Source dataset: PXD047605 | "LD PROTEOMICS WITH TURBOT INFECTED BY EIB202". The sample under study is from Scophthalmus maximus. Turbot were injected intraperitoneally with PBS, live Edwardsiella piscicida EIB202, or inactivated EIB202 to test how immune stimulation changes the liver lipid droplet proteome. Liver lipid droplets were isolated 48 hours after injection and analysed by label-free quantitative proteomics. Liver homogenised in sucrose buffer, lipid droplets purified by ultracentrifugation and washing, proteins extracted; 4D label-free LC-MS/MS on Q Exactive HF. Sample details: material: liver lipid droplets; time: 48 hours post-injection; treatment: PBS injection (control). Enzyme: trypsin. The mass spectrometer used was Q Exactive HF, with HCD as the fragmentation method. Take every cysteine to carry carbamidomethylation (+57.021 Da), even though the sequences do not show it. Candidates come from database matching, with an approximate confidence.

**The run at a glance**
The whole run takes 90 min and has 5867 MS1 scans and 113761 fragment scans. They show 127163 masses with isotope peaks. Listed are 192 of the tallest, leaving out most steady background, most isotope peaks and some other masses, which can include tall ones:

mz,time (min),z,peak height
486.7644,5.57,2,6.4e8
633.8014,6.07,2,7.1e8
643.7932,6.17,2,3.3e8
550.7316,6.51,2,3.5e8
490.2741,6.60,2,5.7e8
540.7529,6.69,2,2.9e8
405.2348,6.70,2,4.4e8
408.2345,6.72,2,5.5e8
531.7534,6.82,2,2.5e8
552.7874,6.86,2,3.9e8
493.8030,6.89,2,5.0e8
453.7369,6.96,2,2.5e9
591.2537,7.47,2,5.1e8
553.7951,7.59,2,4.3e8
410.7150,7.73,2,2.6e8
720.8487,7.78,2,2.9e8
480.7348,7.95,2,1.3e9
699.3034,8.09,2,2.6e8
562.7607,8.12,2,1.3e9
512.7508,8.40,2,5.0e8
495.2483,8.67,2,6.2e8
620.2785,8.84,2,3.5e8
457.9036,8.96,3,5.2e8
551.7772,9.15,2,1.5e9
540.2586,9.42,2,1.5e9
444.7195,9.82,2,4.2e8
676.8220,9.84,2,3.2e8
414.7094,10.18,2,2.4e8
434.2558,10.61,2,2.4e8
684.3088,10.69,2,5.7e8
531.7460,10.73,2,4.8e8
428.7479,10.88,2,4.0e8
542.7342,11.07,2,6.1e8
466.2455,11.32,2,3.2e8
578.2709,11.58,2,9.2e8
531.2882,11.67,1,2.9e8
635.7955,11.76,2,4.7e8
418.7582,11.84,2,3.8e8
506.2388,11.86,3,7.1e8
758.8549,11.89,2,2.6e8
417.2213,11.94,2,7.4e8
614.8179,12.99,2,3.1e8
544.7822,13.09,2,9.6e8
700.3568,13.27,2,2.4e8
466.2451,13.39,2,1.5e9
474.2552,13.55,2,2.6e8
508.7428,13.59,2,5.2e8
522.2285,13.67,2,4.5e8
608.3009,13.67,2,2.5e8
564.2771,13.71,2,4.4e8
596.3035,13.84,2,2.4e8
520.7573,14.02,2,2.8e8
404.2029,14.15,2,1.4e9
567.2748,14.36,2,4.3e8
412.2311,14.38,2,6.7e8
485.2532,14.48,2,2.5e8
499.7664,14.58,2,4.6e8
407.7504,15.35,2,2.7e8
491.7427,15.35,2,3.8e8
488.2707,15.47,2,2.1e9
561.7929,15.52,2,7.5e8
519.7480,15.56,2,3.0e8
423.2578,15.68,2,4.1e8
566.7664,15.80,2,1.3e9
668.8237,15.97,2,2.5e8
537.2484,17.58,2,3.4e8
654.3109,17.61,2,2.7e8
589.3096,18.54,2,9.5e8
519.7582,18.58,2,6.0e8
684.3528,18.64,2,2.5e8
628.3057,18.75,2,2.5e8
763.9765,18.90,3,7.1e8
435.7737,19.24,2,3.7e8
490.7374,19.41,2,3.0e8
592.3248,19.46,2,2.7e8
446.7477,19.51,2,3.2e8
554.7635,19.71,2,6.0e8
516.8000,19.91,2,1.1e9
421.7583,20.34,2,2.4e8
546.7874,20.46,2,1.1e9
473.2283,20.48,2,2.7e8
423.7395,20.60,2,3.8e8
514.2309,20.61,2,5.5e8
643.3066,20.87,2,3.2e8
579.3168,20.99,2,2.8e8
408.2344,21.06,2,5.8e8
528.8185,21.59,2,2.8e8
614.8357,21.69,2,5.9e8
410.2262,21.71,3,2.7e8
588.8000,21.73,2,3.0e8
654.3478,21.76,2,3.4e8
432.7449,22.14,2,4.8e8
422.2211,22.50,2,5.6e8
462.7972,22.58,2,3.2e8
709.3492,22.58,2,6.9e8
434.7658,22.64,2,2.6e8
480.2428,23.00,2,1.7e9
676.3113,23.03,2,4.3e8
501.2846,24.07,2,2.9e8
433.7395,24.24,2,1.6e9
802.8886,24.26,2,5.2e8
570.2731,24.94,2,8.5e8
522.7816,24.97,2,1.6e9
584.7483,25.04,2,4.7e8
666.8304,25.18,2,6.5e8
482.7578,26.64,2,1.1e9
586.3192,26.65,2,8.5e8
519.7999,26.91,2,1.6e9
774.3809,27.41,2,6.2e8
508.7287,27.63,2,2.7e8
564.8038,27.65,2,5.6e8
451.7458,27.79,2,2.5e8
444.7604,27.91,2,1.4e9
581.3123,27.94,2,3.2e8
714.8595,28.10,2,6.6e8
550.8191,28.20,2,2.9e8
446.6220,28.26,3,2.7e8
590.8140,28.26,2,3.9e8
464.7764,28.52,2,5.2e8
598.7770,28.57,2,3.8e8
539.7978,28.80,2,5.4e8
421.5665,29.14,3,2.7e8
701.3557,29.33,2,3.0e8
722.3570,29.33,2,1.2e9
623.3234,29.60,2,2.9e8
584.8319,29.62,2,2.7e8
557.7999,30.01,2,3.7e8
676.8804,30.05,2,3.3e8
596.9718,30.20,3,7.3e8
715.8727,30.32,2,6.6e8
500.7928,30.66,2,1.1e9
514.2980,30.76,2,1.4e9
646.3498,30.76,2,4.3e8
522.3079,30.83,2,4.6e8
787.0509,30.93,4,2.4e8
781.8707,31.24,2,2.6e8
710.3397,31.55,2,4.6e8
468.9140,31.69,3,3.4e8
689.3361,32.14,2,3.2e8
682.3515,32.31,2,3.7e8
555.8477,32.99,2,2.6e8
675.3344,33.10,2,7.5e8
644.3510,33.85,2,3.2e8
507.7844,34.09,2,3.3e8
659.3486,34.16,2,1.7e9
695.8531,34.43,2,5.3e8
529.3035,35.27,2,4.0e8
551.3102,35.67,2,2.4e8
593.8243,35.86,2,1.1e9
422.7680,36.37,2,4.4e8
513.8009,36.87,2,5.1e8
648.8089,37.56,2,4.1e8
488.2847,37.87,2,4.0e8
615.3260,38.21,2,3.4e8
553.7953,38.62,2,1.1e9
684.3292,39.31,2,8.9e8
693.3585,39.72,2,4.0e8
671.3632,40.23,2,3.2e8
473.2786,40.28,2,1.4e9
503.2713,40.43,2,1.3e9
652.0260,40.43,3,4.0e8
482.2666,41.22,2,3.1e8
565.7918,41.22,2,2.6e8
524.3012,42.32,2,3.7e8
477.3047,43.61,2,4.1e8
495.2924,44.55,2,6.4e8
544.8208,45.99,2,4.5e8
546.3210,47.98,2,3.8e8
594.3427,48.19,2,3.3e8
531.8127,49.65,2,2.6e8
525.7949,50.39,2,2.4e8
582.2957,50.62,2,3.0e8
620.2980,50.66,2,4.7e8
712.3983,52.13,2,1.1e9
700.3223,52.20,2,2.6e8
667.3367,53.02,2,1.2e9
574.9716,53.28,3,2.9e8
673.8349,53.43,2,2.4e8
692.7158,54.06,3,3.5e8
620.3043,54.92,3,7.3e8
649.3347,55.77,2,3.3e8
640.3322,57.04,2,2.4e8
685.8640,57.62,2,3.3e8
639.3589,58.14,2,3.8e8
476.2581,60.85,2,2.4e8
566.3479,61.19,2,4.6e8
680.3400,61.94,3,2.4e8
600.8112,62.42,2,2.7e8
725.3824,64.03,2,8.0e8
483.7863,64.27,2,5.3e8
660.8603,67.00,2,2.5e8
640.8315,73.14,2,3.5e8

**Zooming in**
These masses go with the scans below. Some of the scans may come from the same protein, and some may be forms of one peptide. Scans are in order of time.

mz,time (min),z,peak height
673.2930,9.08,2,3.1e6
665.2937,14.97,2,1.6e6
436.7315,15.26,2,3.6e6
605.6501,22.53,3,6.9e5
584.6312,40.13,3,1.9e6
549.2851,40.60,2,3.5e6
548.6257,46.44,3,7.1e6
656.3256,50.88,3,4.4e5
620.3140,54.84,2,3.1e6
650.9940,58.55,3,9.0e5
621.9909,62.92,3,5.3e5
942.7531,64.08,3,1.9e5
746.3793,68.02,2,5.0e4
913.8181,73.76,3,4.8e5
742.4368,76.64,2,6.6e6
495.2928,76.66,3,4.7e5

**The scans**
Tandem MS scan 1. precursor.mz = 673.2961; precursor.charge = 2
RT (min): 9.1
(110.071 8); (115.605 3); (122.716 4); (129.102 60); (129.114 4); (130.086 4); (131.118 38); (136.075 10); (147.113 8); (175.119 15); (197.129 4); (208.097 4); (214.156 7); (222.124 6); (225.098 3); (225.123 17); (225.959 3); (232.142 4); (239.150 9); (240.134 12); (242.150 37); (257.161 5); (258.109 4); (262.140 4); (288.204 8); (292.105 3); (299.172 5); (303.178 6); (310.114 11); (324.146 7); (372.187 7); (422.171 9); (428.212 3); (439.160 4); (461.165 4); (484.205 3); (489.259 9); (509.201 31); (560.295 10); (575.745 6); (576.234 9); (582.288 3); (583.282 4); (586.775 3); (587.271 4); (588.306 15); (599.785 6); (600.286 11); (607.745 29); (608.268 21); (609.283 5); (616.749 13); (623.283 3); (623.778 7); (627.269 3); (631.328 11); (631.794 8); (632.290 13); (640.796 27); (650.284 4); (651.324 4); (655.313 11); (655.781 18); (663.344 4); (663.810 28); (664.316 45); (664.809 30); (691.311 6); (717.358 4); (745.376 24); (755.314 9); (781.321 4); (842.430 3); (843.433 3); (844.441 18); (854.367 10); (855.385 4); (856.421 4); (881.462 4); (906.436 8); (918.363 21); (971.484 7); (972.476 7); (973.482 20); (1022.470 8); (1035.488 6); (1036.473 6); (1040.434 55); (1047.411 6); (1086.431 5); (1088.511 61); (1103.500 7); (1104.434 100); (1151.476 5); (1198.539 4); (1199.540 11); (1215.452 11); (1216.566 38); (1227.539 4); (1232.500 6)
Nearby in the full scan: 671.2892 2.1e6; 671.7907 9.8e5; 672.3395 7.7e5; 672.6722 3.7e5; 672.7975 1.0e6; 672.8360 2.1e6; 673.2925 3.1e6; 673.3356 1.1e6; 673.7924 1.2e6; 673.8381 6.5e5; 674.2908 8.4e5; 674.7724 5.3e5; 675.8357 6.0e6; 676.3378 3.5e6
Putative peptide: IQGEYM(ox)VSCDK [0.99]
Annotation: 129.10 [y1-H2O], 130.09 [y1-NH3], 136.08 [imm(Y)], 147.11 [y1], 214.16 [a2], 225.12 [b2-NH3], 242.15 [b2], 262.14 [y2], 299.17 [b3], 422.17 [y3], 428.21 [b4], 509.20 [y4], 607.75 [y10-H2O++], 608.27 [y5], 616.75 [y10++], 691.31 [y6-CH4SO], 755.31 [y6], 854.37 [y7-CH4SO], 918.36 [y7], 1040.43 [y9-CH4SO], 1047.41 [y8], 1086.43 [y9-H2O], 1104.43 [y9], 1232.50 [y10]

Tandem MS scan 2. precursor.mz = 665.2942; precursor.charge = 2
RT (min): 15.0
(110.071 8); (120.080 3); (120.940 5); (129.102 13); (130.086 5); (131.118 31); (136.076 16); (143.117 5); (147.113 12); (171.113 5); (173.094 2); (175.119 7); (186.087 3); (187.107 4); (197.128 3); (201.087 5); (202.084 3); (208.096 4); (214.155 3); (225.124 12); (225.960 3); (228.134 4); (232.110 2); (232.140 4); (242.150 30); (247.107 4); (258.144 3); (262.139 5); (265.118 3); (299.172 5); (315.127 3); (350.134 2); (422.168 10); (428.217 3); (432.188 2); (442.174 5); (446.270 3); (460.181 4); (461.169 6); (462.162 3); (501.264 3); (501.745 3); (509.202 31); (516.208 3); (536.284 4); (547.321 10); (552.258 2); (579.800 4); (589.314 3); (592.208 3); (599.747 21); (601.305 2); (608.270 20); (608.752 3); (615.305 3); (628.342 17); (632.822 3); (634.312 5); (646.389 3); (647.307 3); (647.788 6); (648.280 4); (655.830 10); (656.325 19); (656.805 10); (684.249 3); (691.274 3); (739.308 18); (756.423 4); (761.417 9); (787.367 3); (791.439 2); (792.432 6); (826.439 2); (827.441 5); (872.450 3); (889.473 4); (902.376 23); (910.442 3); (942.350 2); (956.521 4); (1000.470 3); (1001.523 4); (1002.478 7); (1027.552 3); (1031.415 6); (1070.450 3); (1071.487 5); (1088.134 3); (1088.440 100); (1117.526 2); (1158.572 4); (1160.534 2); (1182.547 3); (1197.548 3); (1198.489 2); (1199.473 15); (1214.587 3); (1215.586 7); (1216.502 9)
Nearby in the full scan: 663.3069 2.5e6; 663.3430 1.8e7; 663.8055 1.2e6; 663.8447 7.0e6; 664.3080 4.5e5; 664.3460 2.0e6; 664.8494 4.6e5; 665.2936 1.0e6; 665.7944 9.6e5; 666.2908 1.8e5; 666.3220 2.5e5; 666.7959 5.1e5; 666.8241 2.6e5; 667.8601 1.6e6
Compared with scan 1, this peptide measures about 16.00 Da lighter. Shared peaks include scan 1's b2, b3, b4, y1, y2, y3, y4 and y5. Shifted by that mass: scan 1's y6 to 739.31, y7 to 902.38, y8 to 1031.42, y9 to 1088.44, y10 to 1216.50.
Putative peptide: IQGEYMVSCDK [0.99]
Annotation: 129.10 [y1-H2O], 130.09 [y1-NH3], 136.08 [imm(Y)], 147.11 [y1], 186.09 [internal QG], 187.11 [internal VS], 214.16 [a2], 225.12 [b2-NH3], 242.15 [b2], 262.14 [y2], 299.17 [b3], 315.13 [internal QGE], 350.13 [internal GEY], 422.17 [y3], 428.22 [b4], 462.16 [internal VSCD], 509.20 [y4], 516.21 [y8++], 599.75 [y10-H2O++], 608.27 [y5], 608.75 [y10++], 739.31 [y6], 902.38 [y7], 1031.42 [y8], 1088.44 [y9], 1198.49 [y10-H2O], 1199.47 [y10-NH3], 1216.50 [y10]

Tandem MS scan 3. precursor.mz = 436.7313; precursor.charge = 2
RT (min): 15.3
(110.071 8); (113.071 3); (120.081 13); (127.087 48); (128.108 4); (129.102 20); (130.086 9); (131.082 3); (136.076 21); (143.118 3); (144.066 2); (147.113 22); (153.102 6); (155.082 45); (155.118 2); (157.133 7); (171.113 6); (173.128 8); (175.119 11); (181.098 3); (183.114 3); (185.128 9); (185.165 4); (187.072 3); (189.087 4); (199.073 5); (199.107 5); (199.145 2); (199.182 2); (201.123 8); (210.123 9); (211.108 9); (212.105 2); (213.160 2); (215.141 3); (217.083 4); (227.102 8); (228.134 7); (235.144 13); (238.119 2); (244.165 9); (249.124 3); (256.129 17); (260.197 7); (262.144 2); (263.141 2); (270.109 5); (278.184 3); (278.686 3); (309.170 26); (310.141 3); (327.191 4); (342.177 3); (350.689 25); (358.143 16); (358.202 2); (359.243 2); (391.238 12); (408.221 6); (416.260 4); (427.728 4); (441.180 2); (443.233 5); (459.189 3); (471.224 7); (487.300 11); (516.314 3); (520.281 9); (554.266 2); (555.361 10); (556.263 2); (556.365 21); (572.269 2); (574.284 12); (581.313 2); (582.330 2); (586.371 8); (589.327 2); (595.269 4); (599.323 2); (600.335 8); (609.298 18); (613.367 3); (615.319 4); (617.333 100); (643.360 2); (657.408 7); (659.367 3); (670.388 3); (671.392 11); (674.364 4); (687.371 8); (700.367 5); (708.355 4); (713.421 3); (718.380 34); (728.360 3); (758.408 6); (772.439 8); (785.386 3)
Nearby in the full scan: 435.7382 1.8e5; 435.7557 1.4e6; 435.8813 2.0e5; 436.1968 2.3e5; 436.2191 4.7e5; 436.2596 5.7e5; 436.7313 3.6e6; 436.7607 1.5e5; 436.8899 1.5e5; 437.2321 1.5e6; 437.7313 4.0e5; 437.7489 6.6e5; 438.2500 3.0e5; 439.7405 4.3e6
Putative peptide: GPTPEMLK [0.99]
Annotation: 127.09 [a2], 129.10 [y1-H2O], 130.09 [y1-NH3], 147.11 [y1], 155.08 [b2], 171.11 [internal PT-CO], 181.10 [internal PT-H2O], 199.11 [internal PT], 227.10 [internal PE], 228.13 [a3], 238.12 [b3-H2O], 256.13 [b3], 260.20 [y2], 309.17 [y5++], 350.69 [y6-H2O++], 358.14 [internal PEM], 391.24 [y3], 408.22 [y7++], 427.73 [prec-H2O++], 459.19 [internal TPEM], 471.22 [internal PEML], 520.28 [y4], 599.32 [y5-H2O], 617.33 [y5], 700.37 [y6-H2O], 718.38 [y6]

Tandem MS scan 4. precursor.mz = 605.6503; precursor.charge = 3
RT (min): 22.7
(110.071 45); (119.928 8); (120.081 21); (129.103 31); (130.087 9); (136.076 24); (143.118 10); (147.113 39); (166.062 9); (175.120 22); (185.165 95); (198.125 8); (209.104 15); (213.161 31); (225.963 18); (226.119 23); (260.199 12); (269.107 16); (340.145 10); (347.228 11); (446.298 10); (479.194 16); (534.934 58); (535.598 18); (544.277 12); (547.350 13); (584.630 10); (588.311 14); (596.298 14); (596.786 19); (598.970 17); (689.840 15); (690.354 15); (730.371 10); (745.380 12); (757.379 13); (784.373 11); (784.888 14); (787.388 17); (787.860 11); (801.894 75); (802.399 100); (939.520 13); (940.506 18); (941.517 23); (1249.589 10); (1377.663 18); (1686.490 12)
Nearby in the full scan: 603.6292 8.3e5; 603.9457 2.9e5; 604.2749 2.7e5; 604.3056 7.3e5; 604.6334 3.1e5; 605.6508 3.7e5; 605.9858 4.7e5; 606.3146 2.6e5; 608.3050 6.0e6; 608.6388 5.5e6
Putative peptide: VIPQKEDDEDVTVSLK [0.99]
Annotation: 129.10 [y1-H2O], 130.09 [y1-NH3], 147.11 [y1], 185.17 [a2], 213.16 [b2], 260.20 [y2], 347.23 [y3], 446.30 [y4], 534.93 [y14+++], 547.35 [y5], 801.89 [y14++], 802.40 [y14++ M+1], 1249.59 [y11], 1377.66 [y12]

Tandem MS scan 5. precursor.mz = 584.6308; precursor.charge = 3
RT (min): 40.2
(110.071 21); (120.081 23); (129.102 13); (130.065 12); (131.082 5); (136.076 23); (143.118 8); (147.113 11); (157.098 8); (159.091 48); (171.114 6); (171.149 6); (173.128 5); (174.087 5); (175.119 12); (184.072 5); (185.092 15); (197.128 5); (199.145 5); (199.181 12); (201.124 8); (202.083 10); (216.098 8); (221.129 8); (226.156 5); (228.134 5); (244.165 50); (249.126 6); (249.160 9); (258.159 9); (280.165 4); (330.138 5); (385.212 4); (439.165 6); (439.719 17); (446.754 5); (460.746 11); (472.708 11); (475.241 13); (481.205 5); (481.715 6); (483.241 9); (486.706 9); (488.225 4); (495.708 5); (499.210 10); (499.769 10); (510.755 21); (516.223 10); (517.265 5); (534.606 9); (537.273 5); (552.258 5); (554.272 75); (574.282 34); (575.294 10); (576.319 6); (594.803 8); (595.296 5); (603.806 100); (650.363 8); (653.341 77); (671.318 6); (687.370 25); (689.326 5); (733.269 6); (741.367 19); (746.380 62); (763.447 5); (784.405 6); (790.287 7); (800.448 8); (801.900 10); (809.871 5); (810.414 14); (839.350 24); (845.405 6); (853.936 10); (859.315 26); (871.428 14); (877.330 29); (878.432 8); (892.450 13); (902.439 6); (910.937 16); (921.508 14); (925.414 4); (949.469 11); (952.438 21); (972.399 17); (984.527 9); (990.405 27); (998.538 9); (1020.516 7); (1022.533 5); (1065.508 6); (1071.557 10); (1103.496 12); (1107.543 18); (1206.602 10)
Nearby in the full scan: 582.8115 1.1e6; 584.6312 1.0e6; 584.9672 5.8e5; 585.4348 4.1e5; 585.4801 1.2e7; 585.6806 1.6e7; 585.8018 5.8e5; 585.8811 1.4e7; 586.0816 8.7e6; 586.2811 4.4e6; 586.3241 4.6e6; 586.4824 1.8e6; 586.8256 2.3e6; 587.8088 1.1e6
Putative peptide: NPDTAPGGELLLGGTDPK [0.90]
Annotation: 129.10 [y1-H2O], 147.11 [y1], 226.16 [y2-H2O], 244.17 [y2], 481.21 [b5-H2O], 499.21 [b5], 517.27 [y5], 574.28 [y6], 687.37 [y7], 800.45 [y8], 810.41 [y17-H2O++], 839.35 [b9], 952.44 [b10], 1065.51 [b11]

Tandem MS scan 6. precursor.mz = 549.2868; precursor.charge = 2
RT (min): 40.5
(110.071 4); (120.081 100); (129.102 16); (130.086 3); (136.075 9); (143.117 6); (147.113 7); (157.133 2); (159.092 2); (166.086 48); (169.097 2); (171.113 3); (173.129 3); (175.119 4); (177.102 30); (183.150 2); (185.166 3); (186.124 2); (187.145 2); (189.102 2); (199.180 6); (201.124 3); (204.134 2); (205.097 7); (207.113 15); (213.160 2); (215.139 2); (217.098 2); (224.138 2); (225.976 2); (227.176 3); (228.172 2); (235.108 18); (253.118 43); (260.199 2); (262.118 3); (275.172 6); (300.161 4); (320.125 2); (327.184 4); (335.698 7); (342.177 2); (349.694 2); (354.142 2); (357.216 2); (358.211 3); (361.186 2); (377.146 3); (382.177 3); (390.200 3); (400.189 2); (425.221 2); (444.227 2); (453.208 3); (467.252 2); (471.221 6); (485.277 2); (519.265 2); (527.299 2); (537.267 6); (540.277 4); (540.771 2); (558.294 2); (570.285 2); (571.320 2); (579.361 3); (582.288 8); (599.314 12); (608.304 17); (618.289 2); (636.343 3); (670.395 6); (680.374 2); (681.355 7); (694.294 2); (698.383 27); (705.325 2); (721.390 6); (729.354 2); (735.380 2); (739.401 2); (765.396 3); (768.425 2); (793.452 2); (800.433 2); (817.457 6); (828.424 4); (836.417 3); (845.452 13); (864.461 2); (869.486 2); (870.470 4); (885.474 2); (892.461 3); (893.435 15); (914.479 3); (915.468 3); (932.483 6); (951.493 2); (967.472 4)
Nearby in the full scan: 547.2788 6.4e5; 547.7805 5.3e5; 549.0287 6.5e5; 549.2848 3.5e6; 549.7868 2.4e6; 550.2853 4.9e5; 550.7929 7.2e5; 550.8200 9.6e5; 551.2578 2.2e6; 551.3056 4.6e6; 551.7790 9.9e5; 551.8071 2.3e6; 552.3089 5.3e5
Putative peptide: KVEQNVFSF [0.99]
Annotation: 120.08 [imm(F)], 166.09 [y1], 228.17 [b2], 235.11 [y2-H2O], 253.12 [y2], 300.16 [b5++], 342.18 [internal QNV], 349.69 [b6++], 357.22 [b3], 361.19 [internal NVF], 382.18 [y3-H2O], 400.19 [y3], 471.22 [internal VEQN], 485.28 [b4], 540.28 [prec-H2O++], 540.77 [prec-NH3++], 571.32 [a5], 582.29 [b5-NH3], 599.31 [b5], 680.37 [b6-H2O], 681.36 [b6-NH3], 698.38 [b6], 817.46 [a7], 828.42 [b7-NH3], 845.45 [b7], 914.48 [b8-H2O], 932.48 [b8]

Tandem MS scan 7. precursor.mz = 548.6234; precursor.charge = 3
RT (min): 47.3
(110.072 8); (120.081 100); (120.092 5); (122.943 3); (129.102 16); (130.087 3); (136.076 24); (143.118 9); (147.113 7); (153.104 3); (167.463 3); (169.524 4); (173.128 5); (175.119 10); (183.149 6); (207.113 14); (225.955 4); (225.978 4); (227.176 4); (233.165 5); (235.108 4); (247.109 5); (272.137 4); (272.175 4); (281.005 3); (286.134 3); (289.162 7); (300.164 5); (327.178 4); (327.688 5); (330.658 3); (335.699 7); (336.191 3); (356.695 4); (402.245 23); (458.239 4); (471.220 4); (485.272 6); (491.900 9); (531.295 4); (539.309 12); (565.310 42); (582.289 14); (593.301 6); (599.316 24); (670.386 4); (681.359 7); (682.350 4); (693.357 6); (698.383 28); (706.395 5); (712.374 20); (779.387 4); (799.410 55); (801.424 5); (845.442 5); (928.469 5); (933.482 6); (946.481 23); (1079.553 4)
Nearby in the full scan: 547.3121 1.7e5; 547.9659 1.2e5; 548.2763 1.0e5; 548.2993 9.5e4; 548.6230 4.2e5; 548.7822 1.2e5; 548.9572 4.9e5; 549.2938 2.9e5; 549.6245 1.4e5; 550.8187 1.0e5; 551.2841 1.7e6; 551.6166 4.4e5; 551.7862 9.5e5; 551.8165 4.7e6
Relative to scan 6, this peptide measures about 546.29 Da heavier. The peaks in common include that scan's b4, b5, b5++ and b6. Shifted by that mass: that scan's y1 to 712.37 (y5 here), y2 to 799.41 (y6 here), y3 to 946.48 (y7 here).
Putative peptide: KVEQNVFSFYLNR [0.99]
Annotation: 120.08 [imm(F)], 136.08 [imm(Y)], 175.12 [y1], 207.11 [internal FS-CO], 235.11 [internal FS], 272.14 [y2-NH3], 289.16 [y2], 300.16 [b5++], 356.70 [y5++], 402.25 [y3], 471.22 [internal VEQN], 485.27 [b4], 565.31 [y4], 582.29 [b5-NH3], 599.32 [b5], 670.39 [a6], 681.36 [b6-NH3], 698.38 [b6], 712.37 [y5], 799.41 [y6], 928.47 [y7-H2O], 946.48 [y7], 1079.55 [b9]

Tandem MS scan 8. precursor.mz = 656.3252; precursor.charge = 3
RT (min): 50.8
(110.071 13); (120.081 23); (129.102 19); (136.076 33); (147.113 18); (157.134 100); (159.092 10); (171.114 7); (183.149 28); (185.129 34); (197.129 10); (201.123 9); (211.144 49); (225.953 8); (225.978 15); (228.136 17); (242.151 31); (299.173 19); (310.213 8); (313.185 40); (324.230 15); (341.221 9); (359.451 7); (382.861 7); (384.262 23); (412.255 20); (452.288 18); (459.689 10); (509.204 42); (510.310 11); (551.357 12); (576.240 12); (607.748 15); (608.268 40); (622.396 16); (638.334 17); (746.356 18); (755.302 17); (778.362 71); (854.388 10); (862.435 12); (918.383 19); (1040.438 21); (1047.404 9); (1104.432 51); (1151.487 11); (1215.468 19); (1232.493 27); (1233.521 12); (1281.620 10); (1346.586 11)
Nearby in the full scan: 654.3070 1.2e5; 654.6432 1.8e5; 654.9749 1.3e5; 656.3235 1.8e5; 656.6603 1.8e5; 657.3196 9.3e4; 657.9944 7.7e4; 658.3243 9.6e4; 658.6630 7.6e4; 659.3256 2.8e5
Relative to scan 1, the neutral mass is about 621.38 Da heavier. The peaks in common include that scan's y1, y4, y5, y6, y7, y8, y9 and y10.
Putative peptide: AIGAVPLIQGEYM(ox)VSCDK [0.99]
Annotation: 129.10 [y1-H2O], 136.08 [imm(Y)], 147.11 [y1], 157.13 [a2], 171.11 [internal IG], 183.15 [internal PL-CO], 185.13 [b2], 197.13 [internal VP], 211.14 [internal PL], 228.14 [internal GAV], 242.15 [b3], 299.17 [internal IQG], 310.21 [internal VPL], 313.19 [b4], 324.23 [internal PLI], 341.22 [internal IGAV], 384.26 [a5], 412.26 [b5], 452.29 [internal PLIQ], 459.69 [y7++], 509.20 [y4], 607.75 [y10-H2O++], 608.27 [y5], 622.40 [b7], 755.30 [y6], 778.36 [y13++], 918.38 [y7], 1040.44 [y9-CH4SO], 1047.40 [y8], 1104.43 [y9], 1215.47 [y10-NH3], 1232.49 [y10]

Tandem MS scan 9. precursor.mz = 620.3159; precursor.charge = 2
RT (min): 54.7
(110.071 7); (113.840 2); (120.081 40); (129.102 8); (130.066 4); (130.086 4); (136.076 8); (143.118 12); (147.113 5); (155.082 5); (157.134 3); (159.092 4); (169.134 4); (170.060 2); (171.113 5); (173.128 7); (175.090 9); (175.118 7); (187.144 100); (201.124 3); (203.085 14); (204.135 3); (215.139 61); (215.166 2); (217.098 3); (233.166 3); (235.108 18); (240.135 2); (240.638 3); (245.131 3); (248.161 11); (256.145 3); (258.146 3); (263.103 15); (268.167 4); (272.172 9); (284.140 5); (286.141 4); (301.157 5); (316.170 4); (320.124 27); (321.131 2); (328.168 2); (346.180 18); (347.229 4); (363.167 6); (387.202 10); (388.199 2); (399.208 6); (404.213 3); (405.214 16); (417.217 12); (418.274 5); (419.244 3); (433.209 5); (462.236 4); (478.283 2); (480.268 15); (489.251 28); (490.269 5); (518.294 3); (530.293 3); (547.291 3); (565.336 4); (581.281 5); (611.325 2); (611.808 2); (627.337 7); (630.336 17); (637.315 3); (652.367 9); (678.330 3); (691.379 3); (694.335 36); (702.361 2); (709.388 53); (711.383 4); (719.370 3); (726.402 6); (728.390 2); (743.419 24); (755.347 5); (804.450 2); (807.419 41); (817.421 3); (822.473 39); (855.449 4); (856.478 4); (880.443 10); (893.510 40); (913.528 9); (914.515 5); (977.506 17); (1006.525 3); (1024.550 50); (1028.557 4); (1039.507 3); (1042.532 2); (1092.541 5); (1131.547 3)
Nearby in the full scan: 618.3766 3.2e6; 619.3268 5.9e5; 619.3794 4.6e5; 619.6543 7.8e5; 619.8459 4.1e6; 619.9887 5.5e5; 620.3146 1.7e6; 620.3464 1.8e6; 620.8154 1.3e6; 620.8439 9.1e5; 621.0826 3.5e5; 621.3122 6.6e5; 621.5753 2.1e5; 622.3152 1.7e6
Putative peptide: FDGILGM(ox)AFPR [0.99]
Annotation: 120.08 [imm(F)], 175.12 [y1], 235.11 [a2], 263.10 [b2], 272.17 [y2], 286.14 [internal DGI], 320.12 [b3], 404.21 [y7++], 405.21 [a4], 419.24 [y3], 433.21 [b4], 630.34 [y6-CH4SO], 637.32 [y5], 694.34 [y6], 743.42 [y7-CH4SO], 807.42 [y7], 913.53 [y9-CH4SO], 1028.56 [y10-CH4SO], 1092.54 [y10]
Probable second peptide in the scan: TLMALGSFAVTK, 2+, precursor 619.85. Ions: 147.11 [y1], 215.14 [b2], 248.16 [y2], 346.18 [b3], 347.23 [y3], 417.22 [b4], 565.34 [y5], 652.37 [y6], 709.39 [y7], 822.47 [y8], 893.51 [y9], 1024.55 [y10]

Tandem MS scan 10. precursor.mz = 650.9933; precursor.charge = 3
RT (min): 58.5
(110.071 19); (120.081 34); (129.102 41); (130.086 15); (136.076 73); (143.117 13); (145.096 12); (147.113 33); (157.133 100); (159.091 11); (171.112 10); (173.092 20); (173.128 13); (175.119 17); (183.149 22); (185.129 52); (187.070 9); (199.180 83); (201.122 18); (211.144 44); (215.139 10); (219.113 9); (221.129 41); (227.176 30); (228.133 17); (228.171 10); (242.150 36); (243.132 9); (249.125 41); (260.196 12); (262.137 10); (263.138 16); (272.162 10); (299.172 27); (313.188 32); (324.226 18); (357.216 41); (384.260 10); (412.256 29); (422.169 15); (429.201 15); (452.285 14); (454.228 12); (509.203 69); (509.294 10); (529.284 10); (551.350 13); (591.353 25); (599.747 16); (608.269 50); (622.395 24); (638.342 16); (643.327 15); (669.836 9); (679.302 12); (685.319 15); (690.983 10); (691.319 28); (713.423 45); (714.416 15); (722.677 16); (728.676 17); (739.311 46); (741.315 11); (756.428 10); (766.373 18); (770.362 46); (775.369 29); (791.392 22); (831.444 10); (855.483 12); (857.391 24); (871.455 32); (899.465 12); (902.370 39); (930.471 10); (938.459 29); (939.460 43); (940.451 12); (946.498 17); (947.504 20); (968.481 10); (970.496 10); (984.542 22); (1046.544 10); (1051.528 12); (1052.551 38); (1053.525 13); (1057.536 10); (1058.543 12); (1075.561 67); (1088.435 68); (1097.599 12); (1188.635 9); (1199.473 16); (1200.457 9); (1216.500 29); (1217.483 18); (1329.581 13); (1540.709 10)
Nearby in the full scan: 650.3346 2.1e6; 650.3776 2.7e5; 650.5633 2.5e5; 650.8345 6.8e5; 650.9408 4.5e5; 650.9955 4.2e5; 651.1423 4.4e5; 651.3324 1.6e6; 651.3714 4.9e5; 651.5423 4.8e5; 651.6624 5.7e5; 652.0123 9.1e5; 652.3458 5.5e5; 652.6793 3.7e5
Compared with scan 8, the neutral mass is about 16.00 Da lighter. Recurring here: scan 8's b2, b3, b4, b5, b7, y1, y4 and y5. Shifted by that mass, divided by the ion's charge: scan 8's y6 to 739.31, y7 to 902.37, y9 to 1088.44, y10 to 1216.50, y13++ to 770.36.
Putative peptide: AIGAVPLIQGEYMVSCDK [0.99]
Annotation: 129.10 [y1-H2O], 130.09 [y1-NH3], 136.08 [imm(Y)], 147.11 [y1], 157.13 [a2], 185.13 [b2], 228.13 [internal GAV], 242.15 [b3], 262.14 [y2], 299.17 [internal IQG], 313.19 [b4], 324.23 [internal PLI], 384.26 [a5], 412.26 [b5], 422.17 [y3], 452.29 [internal PLIQ], 509.20 [y4], 599.75 [y10-H2O++], 608.27 [y5], 622.40 [b7], 739.31 [y6], 770.36 [y13++], 902.37 [y7], 940.45 [y17++], 1088.44 [y9], 1199.47 [y10-NH3], 1216.50 [y10], 1329.58 [y11]

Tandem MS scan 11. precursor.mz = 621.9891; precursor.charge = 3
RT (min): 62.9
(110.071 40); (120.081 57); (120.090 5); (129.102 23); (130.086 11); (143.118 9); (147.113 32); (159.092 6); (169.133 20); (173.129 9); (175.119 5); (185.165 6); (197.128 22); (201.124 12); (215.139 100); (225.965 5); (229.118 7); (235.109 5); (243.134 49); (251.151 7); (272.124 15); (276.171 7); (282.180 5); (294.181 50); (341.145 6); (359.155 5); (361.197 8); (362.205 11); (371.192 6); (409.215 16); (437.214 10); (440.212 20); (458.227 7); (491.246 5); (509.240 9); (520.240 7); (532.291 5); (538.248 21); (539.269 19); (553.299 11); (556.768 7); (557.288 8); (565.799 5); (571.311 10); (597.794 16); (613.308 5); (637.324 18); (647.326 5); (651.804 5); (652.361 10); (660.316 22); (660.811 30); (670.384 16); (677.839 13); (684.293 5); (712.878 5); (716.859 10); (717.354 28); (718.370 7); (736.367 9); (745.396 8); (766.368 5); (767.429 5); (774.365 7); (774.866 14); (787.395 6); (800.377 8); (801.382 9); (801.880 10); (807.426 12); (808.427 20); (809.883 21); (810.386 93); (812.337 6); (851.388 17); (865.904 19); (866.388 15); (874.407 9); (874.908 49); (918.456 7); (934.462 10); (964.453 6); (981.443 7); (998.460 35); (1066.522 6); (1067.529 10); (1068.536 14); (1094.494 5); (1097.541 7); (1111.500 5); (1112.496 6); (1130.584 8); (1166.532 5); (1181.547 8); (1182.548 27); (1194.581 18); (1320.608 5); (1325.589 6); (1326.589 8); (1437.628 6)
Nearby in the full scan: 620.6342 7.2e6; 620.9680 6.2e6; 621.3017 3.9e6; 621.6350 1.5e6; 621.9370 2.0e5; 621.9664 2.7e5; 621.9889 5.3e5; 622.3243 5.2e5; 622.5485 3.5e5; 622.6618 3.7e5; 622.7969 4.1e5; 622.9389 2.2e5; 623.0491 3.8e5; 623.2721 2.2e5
Putative peptide: ISVDGVVPVFDNIM(ox)SQK [0.99]
Annotation: 120.08 [imm(F)], 129.10 [y1-H2O], 130.09 [y1-NH3], 147.11 [y1], 173.13 [a2], 201.12 [b2], 272.12 [internal VDG], 282.18 [b3-H2O], 359.16 [internal SVDG], 362.21 [y3], 371.19 [internal VDGV], 509.24 [y4], 553.30 [b6-H2O], 565.80 [y10-CH4SO++], 571.31 [b6], 597.79 [y10++], 647.33 [y11++], 652.36 [b7-H2O], 670.38 [b7], 716.86 [y13-NH3++], 736.37 [y6], 767.43 [b8], 774.37 [y14-NH3++], 787.40 [y7-CH4SO], 851.39 [y7], 934.46 [y8-CH4SO], 981.44 [y8-NH3], 998.46 [y8], 1097.54 [y9], 1130.58 [y10-CH4SO], 1194.58 [y10]

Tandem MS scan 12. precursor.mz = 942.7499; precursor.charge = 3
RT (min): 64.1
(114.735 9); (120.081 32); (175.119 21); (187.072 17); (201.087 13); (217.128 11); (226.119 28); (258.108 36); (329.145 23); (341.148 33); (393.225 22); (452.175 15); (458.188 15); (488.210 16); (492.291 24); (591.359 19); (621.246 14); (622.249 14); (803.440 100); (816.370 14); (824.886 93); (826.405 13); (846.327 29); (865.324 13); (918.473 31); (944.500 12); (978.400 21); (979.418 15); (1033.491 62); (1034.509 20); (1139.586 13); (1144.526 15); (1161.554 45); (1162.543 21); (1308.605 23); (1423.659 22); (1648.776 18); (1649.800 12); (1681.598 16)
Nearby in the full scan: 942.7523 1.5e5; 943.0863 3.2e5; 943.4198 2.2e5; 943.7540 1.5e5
Putative peptide: DAAAEYDELAEPQDFQDDPDVVAFR [0.99]
Annotation: 120.08 [imm(F)], 175.12 [y1], 187.07 [b2], 201.09 [internal AE], 226.12 [internal PQ], 258.11 [b3], 329.15 [b4], 341.15 [internal PQD], 393.23 [y3], 458.19 [b5], 488.21 [internal PQDF], 492.29 [y4], 591.36 [y5], 621.25 [b6], 803.44 [y7], 816.37 [y14-NH3++], 824.89 [y14++], 865.32 [b8], 918.47 [y8], 978.40 [b9], 1033.49 [y9], 1144.53 [y10-NH3], 1161.55 [y10], 1308.61 [y11], 1423.66 [y12], 1648.78 [y14]

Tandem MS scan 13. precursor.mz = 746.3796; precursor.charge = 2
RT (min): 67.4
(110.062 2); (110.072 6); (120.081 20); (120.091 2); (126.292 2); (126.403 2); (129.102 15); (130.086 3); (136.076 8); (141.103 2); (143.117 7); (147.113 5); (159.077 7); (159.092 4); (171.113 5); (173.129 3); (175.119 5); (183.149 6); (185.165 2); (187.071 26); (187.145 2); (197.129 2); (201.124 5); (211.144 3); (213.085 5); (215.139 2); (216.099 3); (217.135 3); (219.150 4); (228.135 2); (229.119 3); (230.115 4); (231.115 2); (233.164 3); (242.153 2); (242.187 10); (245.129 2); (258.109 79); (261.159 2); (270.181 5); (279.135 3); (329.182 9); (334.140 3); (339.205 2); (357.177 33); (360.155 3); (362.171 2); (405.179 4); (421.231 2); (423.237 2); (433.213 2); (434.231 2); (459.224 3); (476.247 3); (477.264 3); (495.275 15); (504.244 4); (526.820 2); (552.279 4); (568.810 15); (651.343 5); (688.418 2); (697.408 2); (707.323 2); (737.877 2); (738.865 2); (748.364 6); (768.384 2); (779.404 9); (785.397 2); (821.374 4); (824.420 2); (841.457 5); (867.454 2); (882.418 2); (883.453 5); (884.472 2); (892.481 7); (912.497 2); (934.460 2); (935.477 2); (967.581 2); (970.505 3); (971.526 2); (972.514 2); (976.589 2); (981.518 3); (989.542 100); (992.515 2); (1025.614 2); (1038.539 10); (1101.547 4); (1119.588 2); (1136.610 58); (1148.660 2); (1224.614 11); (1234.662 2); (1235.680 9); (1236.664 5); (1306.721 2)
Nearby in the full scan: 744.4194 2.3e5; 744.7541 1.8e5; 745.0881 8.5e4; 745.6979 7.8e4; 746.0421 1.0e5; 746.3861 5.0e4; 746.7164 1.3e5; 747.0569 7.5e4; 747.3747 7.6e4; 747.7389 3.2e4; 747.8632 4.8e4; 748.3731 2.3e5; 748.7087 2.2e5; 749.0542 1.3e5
Putative peptide: unknown
A peptide near this m/z would explain some peaks: DAAVFPIQVEFTR, 2+, precursor 746.89. Ions: 175.12 [y1], 187.07 [b2], 258.11 [b3], 357.18 [b4], 423.24 [y3], 504.24 [b5], 552.28 [y4], 651.34 [y5], 779.40 [y6], 989.54 [y8], 1136.61 [y9], 1235.68 [y10], 1306.72 [y11]

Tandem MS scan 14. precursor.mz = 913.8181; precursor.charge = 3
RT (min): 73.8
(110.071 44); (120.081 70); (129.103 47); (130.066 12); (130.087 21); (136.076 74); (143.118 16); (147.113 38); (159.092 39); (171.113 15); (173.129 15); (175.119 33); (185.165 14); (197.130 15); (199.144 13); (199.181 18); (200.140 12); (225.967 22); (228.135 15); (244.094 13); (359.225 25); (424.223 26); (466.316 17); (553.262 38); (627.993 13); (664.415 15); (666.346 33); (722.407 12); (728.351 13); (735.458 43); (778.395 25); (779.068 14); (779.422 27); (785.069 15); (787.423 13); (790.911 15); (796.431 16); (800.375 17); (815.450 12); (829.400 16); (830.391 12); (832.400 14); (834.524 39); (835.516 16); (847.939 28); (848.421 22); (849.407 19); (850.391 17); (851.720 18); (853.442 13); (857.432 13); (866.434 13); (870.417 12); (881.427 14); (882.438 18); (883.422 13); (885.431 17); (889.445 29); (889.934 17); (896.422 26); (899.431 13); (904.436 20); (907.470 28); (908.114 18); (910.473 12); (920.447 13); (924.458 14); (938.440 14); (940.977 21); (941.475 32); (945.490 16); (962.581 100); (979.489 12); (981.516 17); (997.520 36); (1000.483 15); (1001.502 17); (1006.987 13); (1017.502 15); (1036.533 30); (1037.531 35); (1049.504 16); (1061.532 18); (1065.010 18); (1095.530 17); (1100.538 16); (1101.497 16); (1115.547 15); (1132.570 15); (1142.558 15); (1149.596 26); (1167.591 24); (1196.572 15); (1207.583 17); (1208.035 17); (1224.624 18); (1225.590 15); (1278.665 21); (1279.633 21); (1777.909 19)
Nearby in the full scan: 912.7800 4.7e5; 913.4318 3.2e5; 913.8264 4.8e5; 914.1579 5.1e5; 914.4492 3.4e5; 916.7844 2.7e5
Putative peptide: RVPLPTAVQPTETAELEQLLENYK [0.90]
Annotation: 120.08 [b2-NH3++], 129.10 [y1-H2O], 130.09 [y1-NH3], 136.08 [imm(Y)], 147.11 [y1], 359.23 [b7-H2O++], 424.22 [y3], 466.32 [b4], 553.26 [y4], 664.42 [b6], 666.35 [y5], 722.41 [b14-H2O++], 735.46 [b7], 779.42 [y6], 787.42 [b15-NH3++], 832.40 [y14-NH3++], 834.52 [b8], 889.45 [y15++], 962.58 [b9], 1036.53 [y8], 1037.53 [y8 M+1], 1132.57 [y9-NH3], 1149.60 [y9], 1278.67 [y10], 1777.91 [y15]

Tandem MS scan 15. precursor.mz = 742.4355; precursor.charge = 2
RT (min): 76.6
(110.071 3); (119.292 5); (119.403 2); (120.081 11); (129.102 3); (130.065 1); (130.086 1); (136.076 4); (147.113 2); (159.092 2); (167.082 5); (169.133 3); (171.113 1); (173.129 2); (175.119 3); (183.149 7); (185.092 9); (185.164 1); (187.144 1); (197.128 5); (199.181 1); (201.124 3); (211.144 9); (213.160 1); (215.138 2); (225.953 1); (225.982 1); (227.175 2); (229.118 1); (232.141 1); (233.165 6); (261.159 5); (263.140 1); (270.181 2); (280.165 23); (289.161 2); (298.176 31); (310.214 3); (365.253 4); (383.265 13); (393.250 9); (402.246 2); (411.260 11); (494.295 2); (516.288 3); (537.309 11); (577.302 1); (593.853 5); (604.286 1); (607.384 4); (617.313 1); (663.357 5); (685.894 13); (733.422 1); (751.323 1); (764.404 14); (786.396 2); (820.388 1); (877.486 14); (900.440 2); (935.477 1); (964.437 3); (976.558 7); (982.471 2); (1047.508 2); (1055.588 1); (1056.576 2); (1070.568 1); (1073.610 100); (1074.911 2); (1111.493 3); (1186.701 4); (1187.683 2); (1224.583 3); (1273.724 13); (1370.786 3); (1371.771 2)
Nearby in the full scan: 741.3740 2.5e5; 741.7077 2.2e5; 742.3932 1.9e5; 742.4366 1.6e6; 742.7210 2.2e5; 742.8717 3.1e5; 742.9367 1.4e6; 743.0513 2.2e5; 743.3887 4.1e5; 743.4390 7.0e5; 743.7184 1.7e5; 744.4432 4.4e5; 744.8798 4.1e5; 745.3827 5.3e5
Putative peptide: IPSLPVITFNLGGR [0.99]
Annotation: 120.08 [imm(F)], 167.08 [internal PS-H2O], 169.13 [internal PV-CO], 171.11 [internal LG], 173.13 [internal SL-CO], 175.12 [y1], 183.15 [a2], 185.09 [internal PS], 185.16 [internal VI-CO], 187.14 [internal IT-CO], 197.13 [internal PV], 201.12 [internal SL], 211.14 [b2], 213.16 [internal VI], 215.14 [internal IT], 232.14 [y2], 270.18 [a3], 280.17 [b3-H2O], 289.16 [y3], 298.18 [b3], 310.21 [internal LPV], 383.27 [a4], 393.25 [b4-H2O], 402.25 [y4], 411.26 [b4], 494.30 [internal PSLPV], 516.29 [y5], 537.31 [y10++], 593.85 [y11++], 607.38 [b6], 663.36 [y6], 685.89 [y13++], 733.42 [prec-H2O++], 764.40 [y7], 877.49 [y8], 976.56 [y9], 1055.59 [y10-H2O], 1056.58 [y10-NH3], 1073.61 [y10], 1186.70 [y11], 1273.72 [y12], 1370.79 [y13]

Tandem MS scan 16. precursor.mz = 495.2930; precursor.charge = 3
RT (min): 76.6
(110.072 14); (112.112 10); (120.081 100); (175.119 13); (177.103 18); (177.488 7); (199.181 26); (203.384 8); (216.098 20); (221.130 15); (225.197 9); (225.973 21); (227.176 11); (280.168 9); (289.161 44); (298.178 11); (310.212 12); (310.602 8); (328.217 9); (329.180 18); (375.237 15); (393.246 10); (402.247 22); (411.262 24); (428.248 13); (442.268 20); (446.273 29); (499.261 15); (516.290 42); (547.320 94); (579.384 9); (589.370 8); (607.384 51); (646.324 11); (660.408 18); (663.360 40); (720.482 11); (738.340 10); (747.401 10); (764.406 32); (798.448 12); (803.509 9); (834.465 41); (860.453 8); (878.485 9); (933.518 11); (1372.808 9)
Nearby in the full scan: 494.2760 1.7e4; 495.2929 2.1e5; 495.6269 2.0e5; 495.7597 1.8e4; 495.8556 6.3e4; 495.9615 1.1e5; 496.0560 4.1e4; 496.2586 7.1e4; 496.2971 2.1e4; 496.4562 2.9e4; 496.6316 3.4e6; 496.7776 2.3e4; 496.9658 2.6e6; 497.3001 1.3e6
The same neutral mass as scan 15, at another charge and at about the same time. Shared peaks include that scan's b4, b6, y1, y3, y4, y5, y6 and y7.
Putative peptide: IPSLPVITFNLGGR [0.99]
Annotation: 120.08 [imm(F)], 175.12 [y1], 280.17 [b3-H2O], 289.16 [y3], 298.18 [b3], 310.21 [internal LPV], 402.25 [y4], 411.26 [b4], 499.26 [y5-NH3], 516.29 [y5], 579.38 [a6], 589.37 [b6-H2O], 607.38 [b6], 663.36 [y6], 764.41 [y7], 803.51 [b8-H2O]

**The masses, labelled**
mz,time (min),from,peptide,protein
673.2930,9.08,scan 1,IQGEYM(ox)VSCDK,Cathepsin D (A0A6A4RQ30)
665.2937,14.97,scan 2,IQGEYMVSCDK,Cathepsin D (A0A6A4RQ30)
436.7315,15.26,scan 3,GPTPEMLK,Cathepsin D (A0A6A4RQ30)
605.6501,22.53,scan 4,VIPQKEDDEDVTVSLK,DCTN4
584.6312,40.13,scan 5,NPDTAPGGELLLGGTDPK,Cathepsin D (A0A6A4RQ30)
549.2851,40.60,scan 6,KVEQNVFSF,Cathepsin D (A0A6A4RQ30)
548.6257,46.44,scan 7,KVEQNVFSFYLNR,Cathepsin D (A0A6A4RQ30)
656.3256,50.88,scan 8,AIGAVPLIQGEYM(ox)VSCDK,Cathepsin D (A0A6A4RQ30)
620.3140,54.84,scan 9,FDGILGM(ox)AFPR,Cathepsin D (A0A6A4RQ30)
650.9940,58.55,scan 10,AIGAVPLIQGEYMVSCDK,Cathepsin D (A0A6A4RQ30)
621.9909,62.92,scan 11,ISVDGVVPVFDNIM(ox)SQK,Cathepsin D (A0A6A4RQ30)
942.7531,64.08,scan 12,DAAAEYDELAEPQDFQDDPDVVAFR,DCTN4
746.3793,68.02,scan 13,unknown,-
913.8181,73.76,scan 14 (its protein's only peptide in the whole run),RVPLPTAVQPTETAELEQLLENYK,Myosin phosphatase Rho interacting protein (A0A8D3BU33) (rests on one peptide)
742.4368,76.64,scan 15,IPSLPVITFNLGGR,Cathepsin D (A0A6A4RQ30)
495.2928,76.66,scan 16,IPSLPVITFNLGGR,Cathepsin D (A0A6A4RQ30)

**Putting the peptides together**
- Scans 1, 2, 3, 5, 6, 7, 8, 9, 10, 11, 15 and 16: 9 peptides of Cathepsin D (F2P81_025568, A0A6A4RQ30). These scans cover residues 175-182, 294-352 and 413-444 of its 509 residues.
- Scans 4 and 12: 2 peptides of Dynactin subunit 4 (DCTN4, A0A8D3A7M1). These scans cover residues 378-402 and 413-428 of its 469 residues.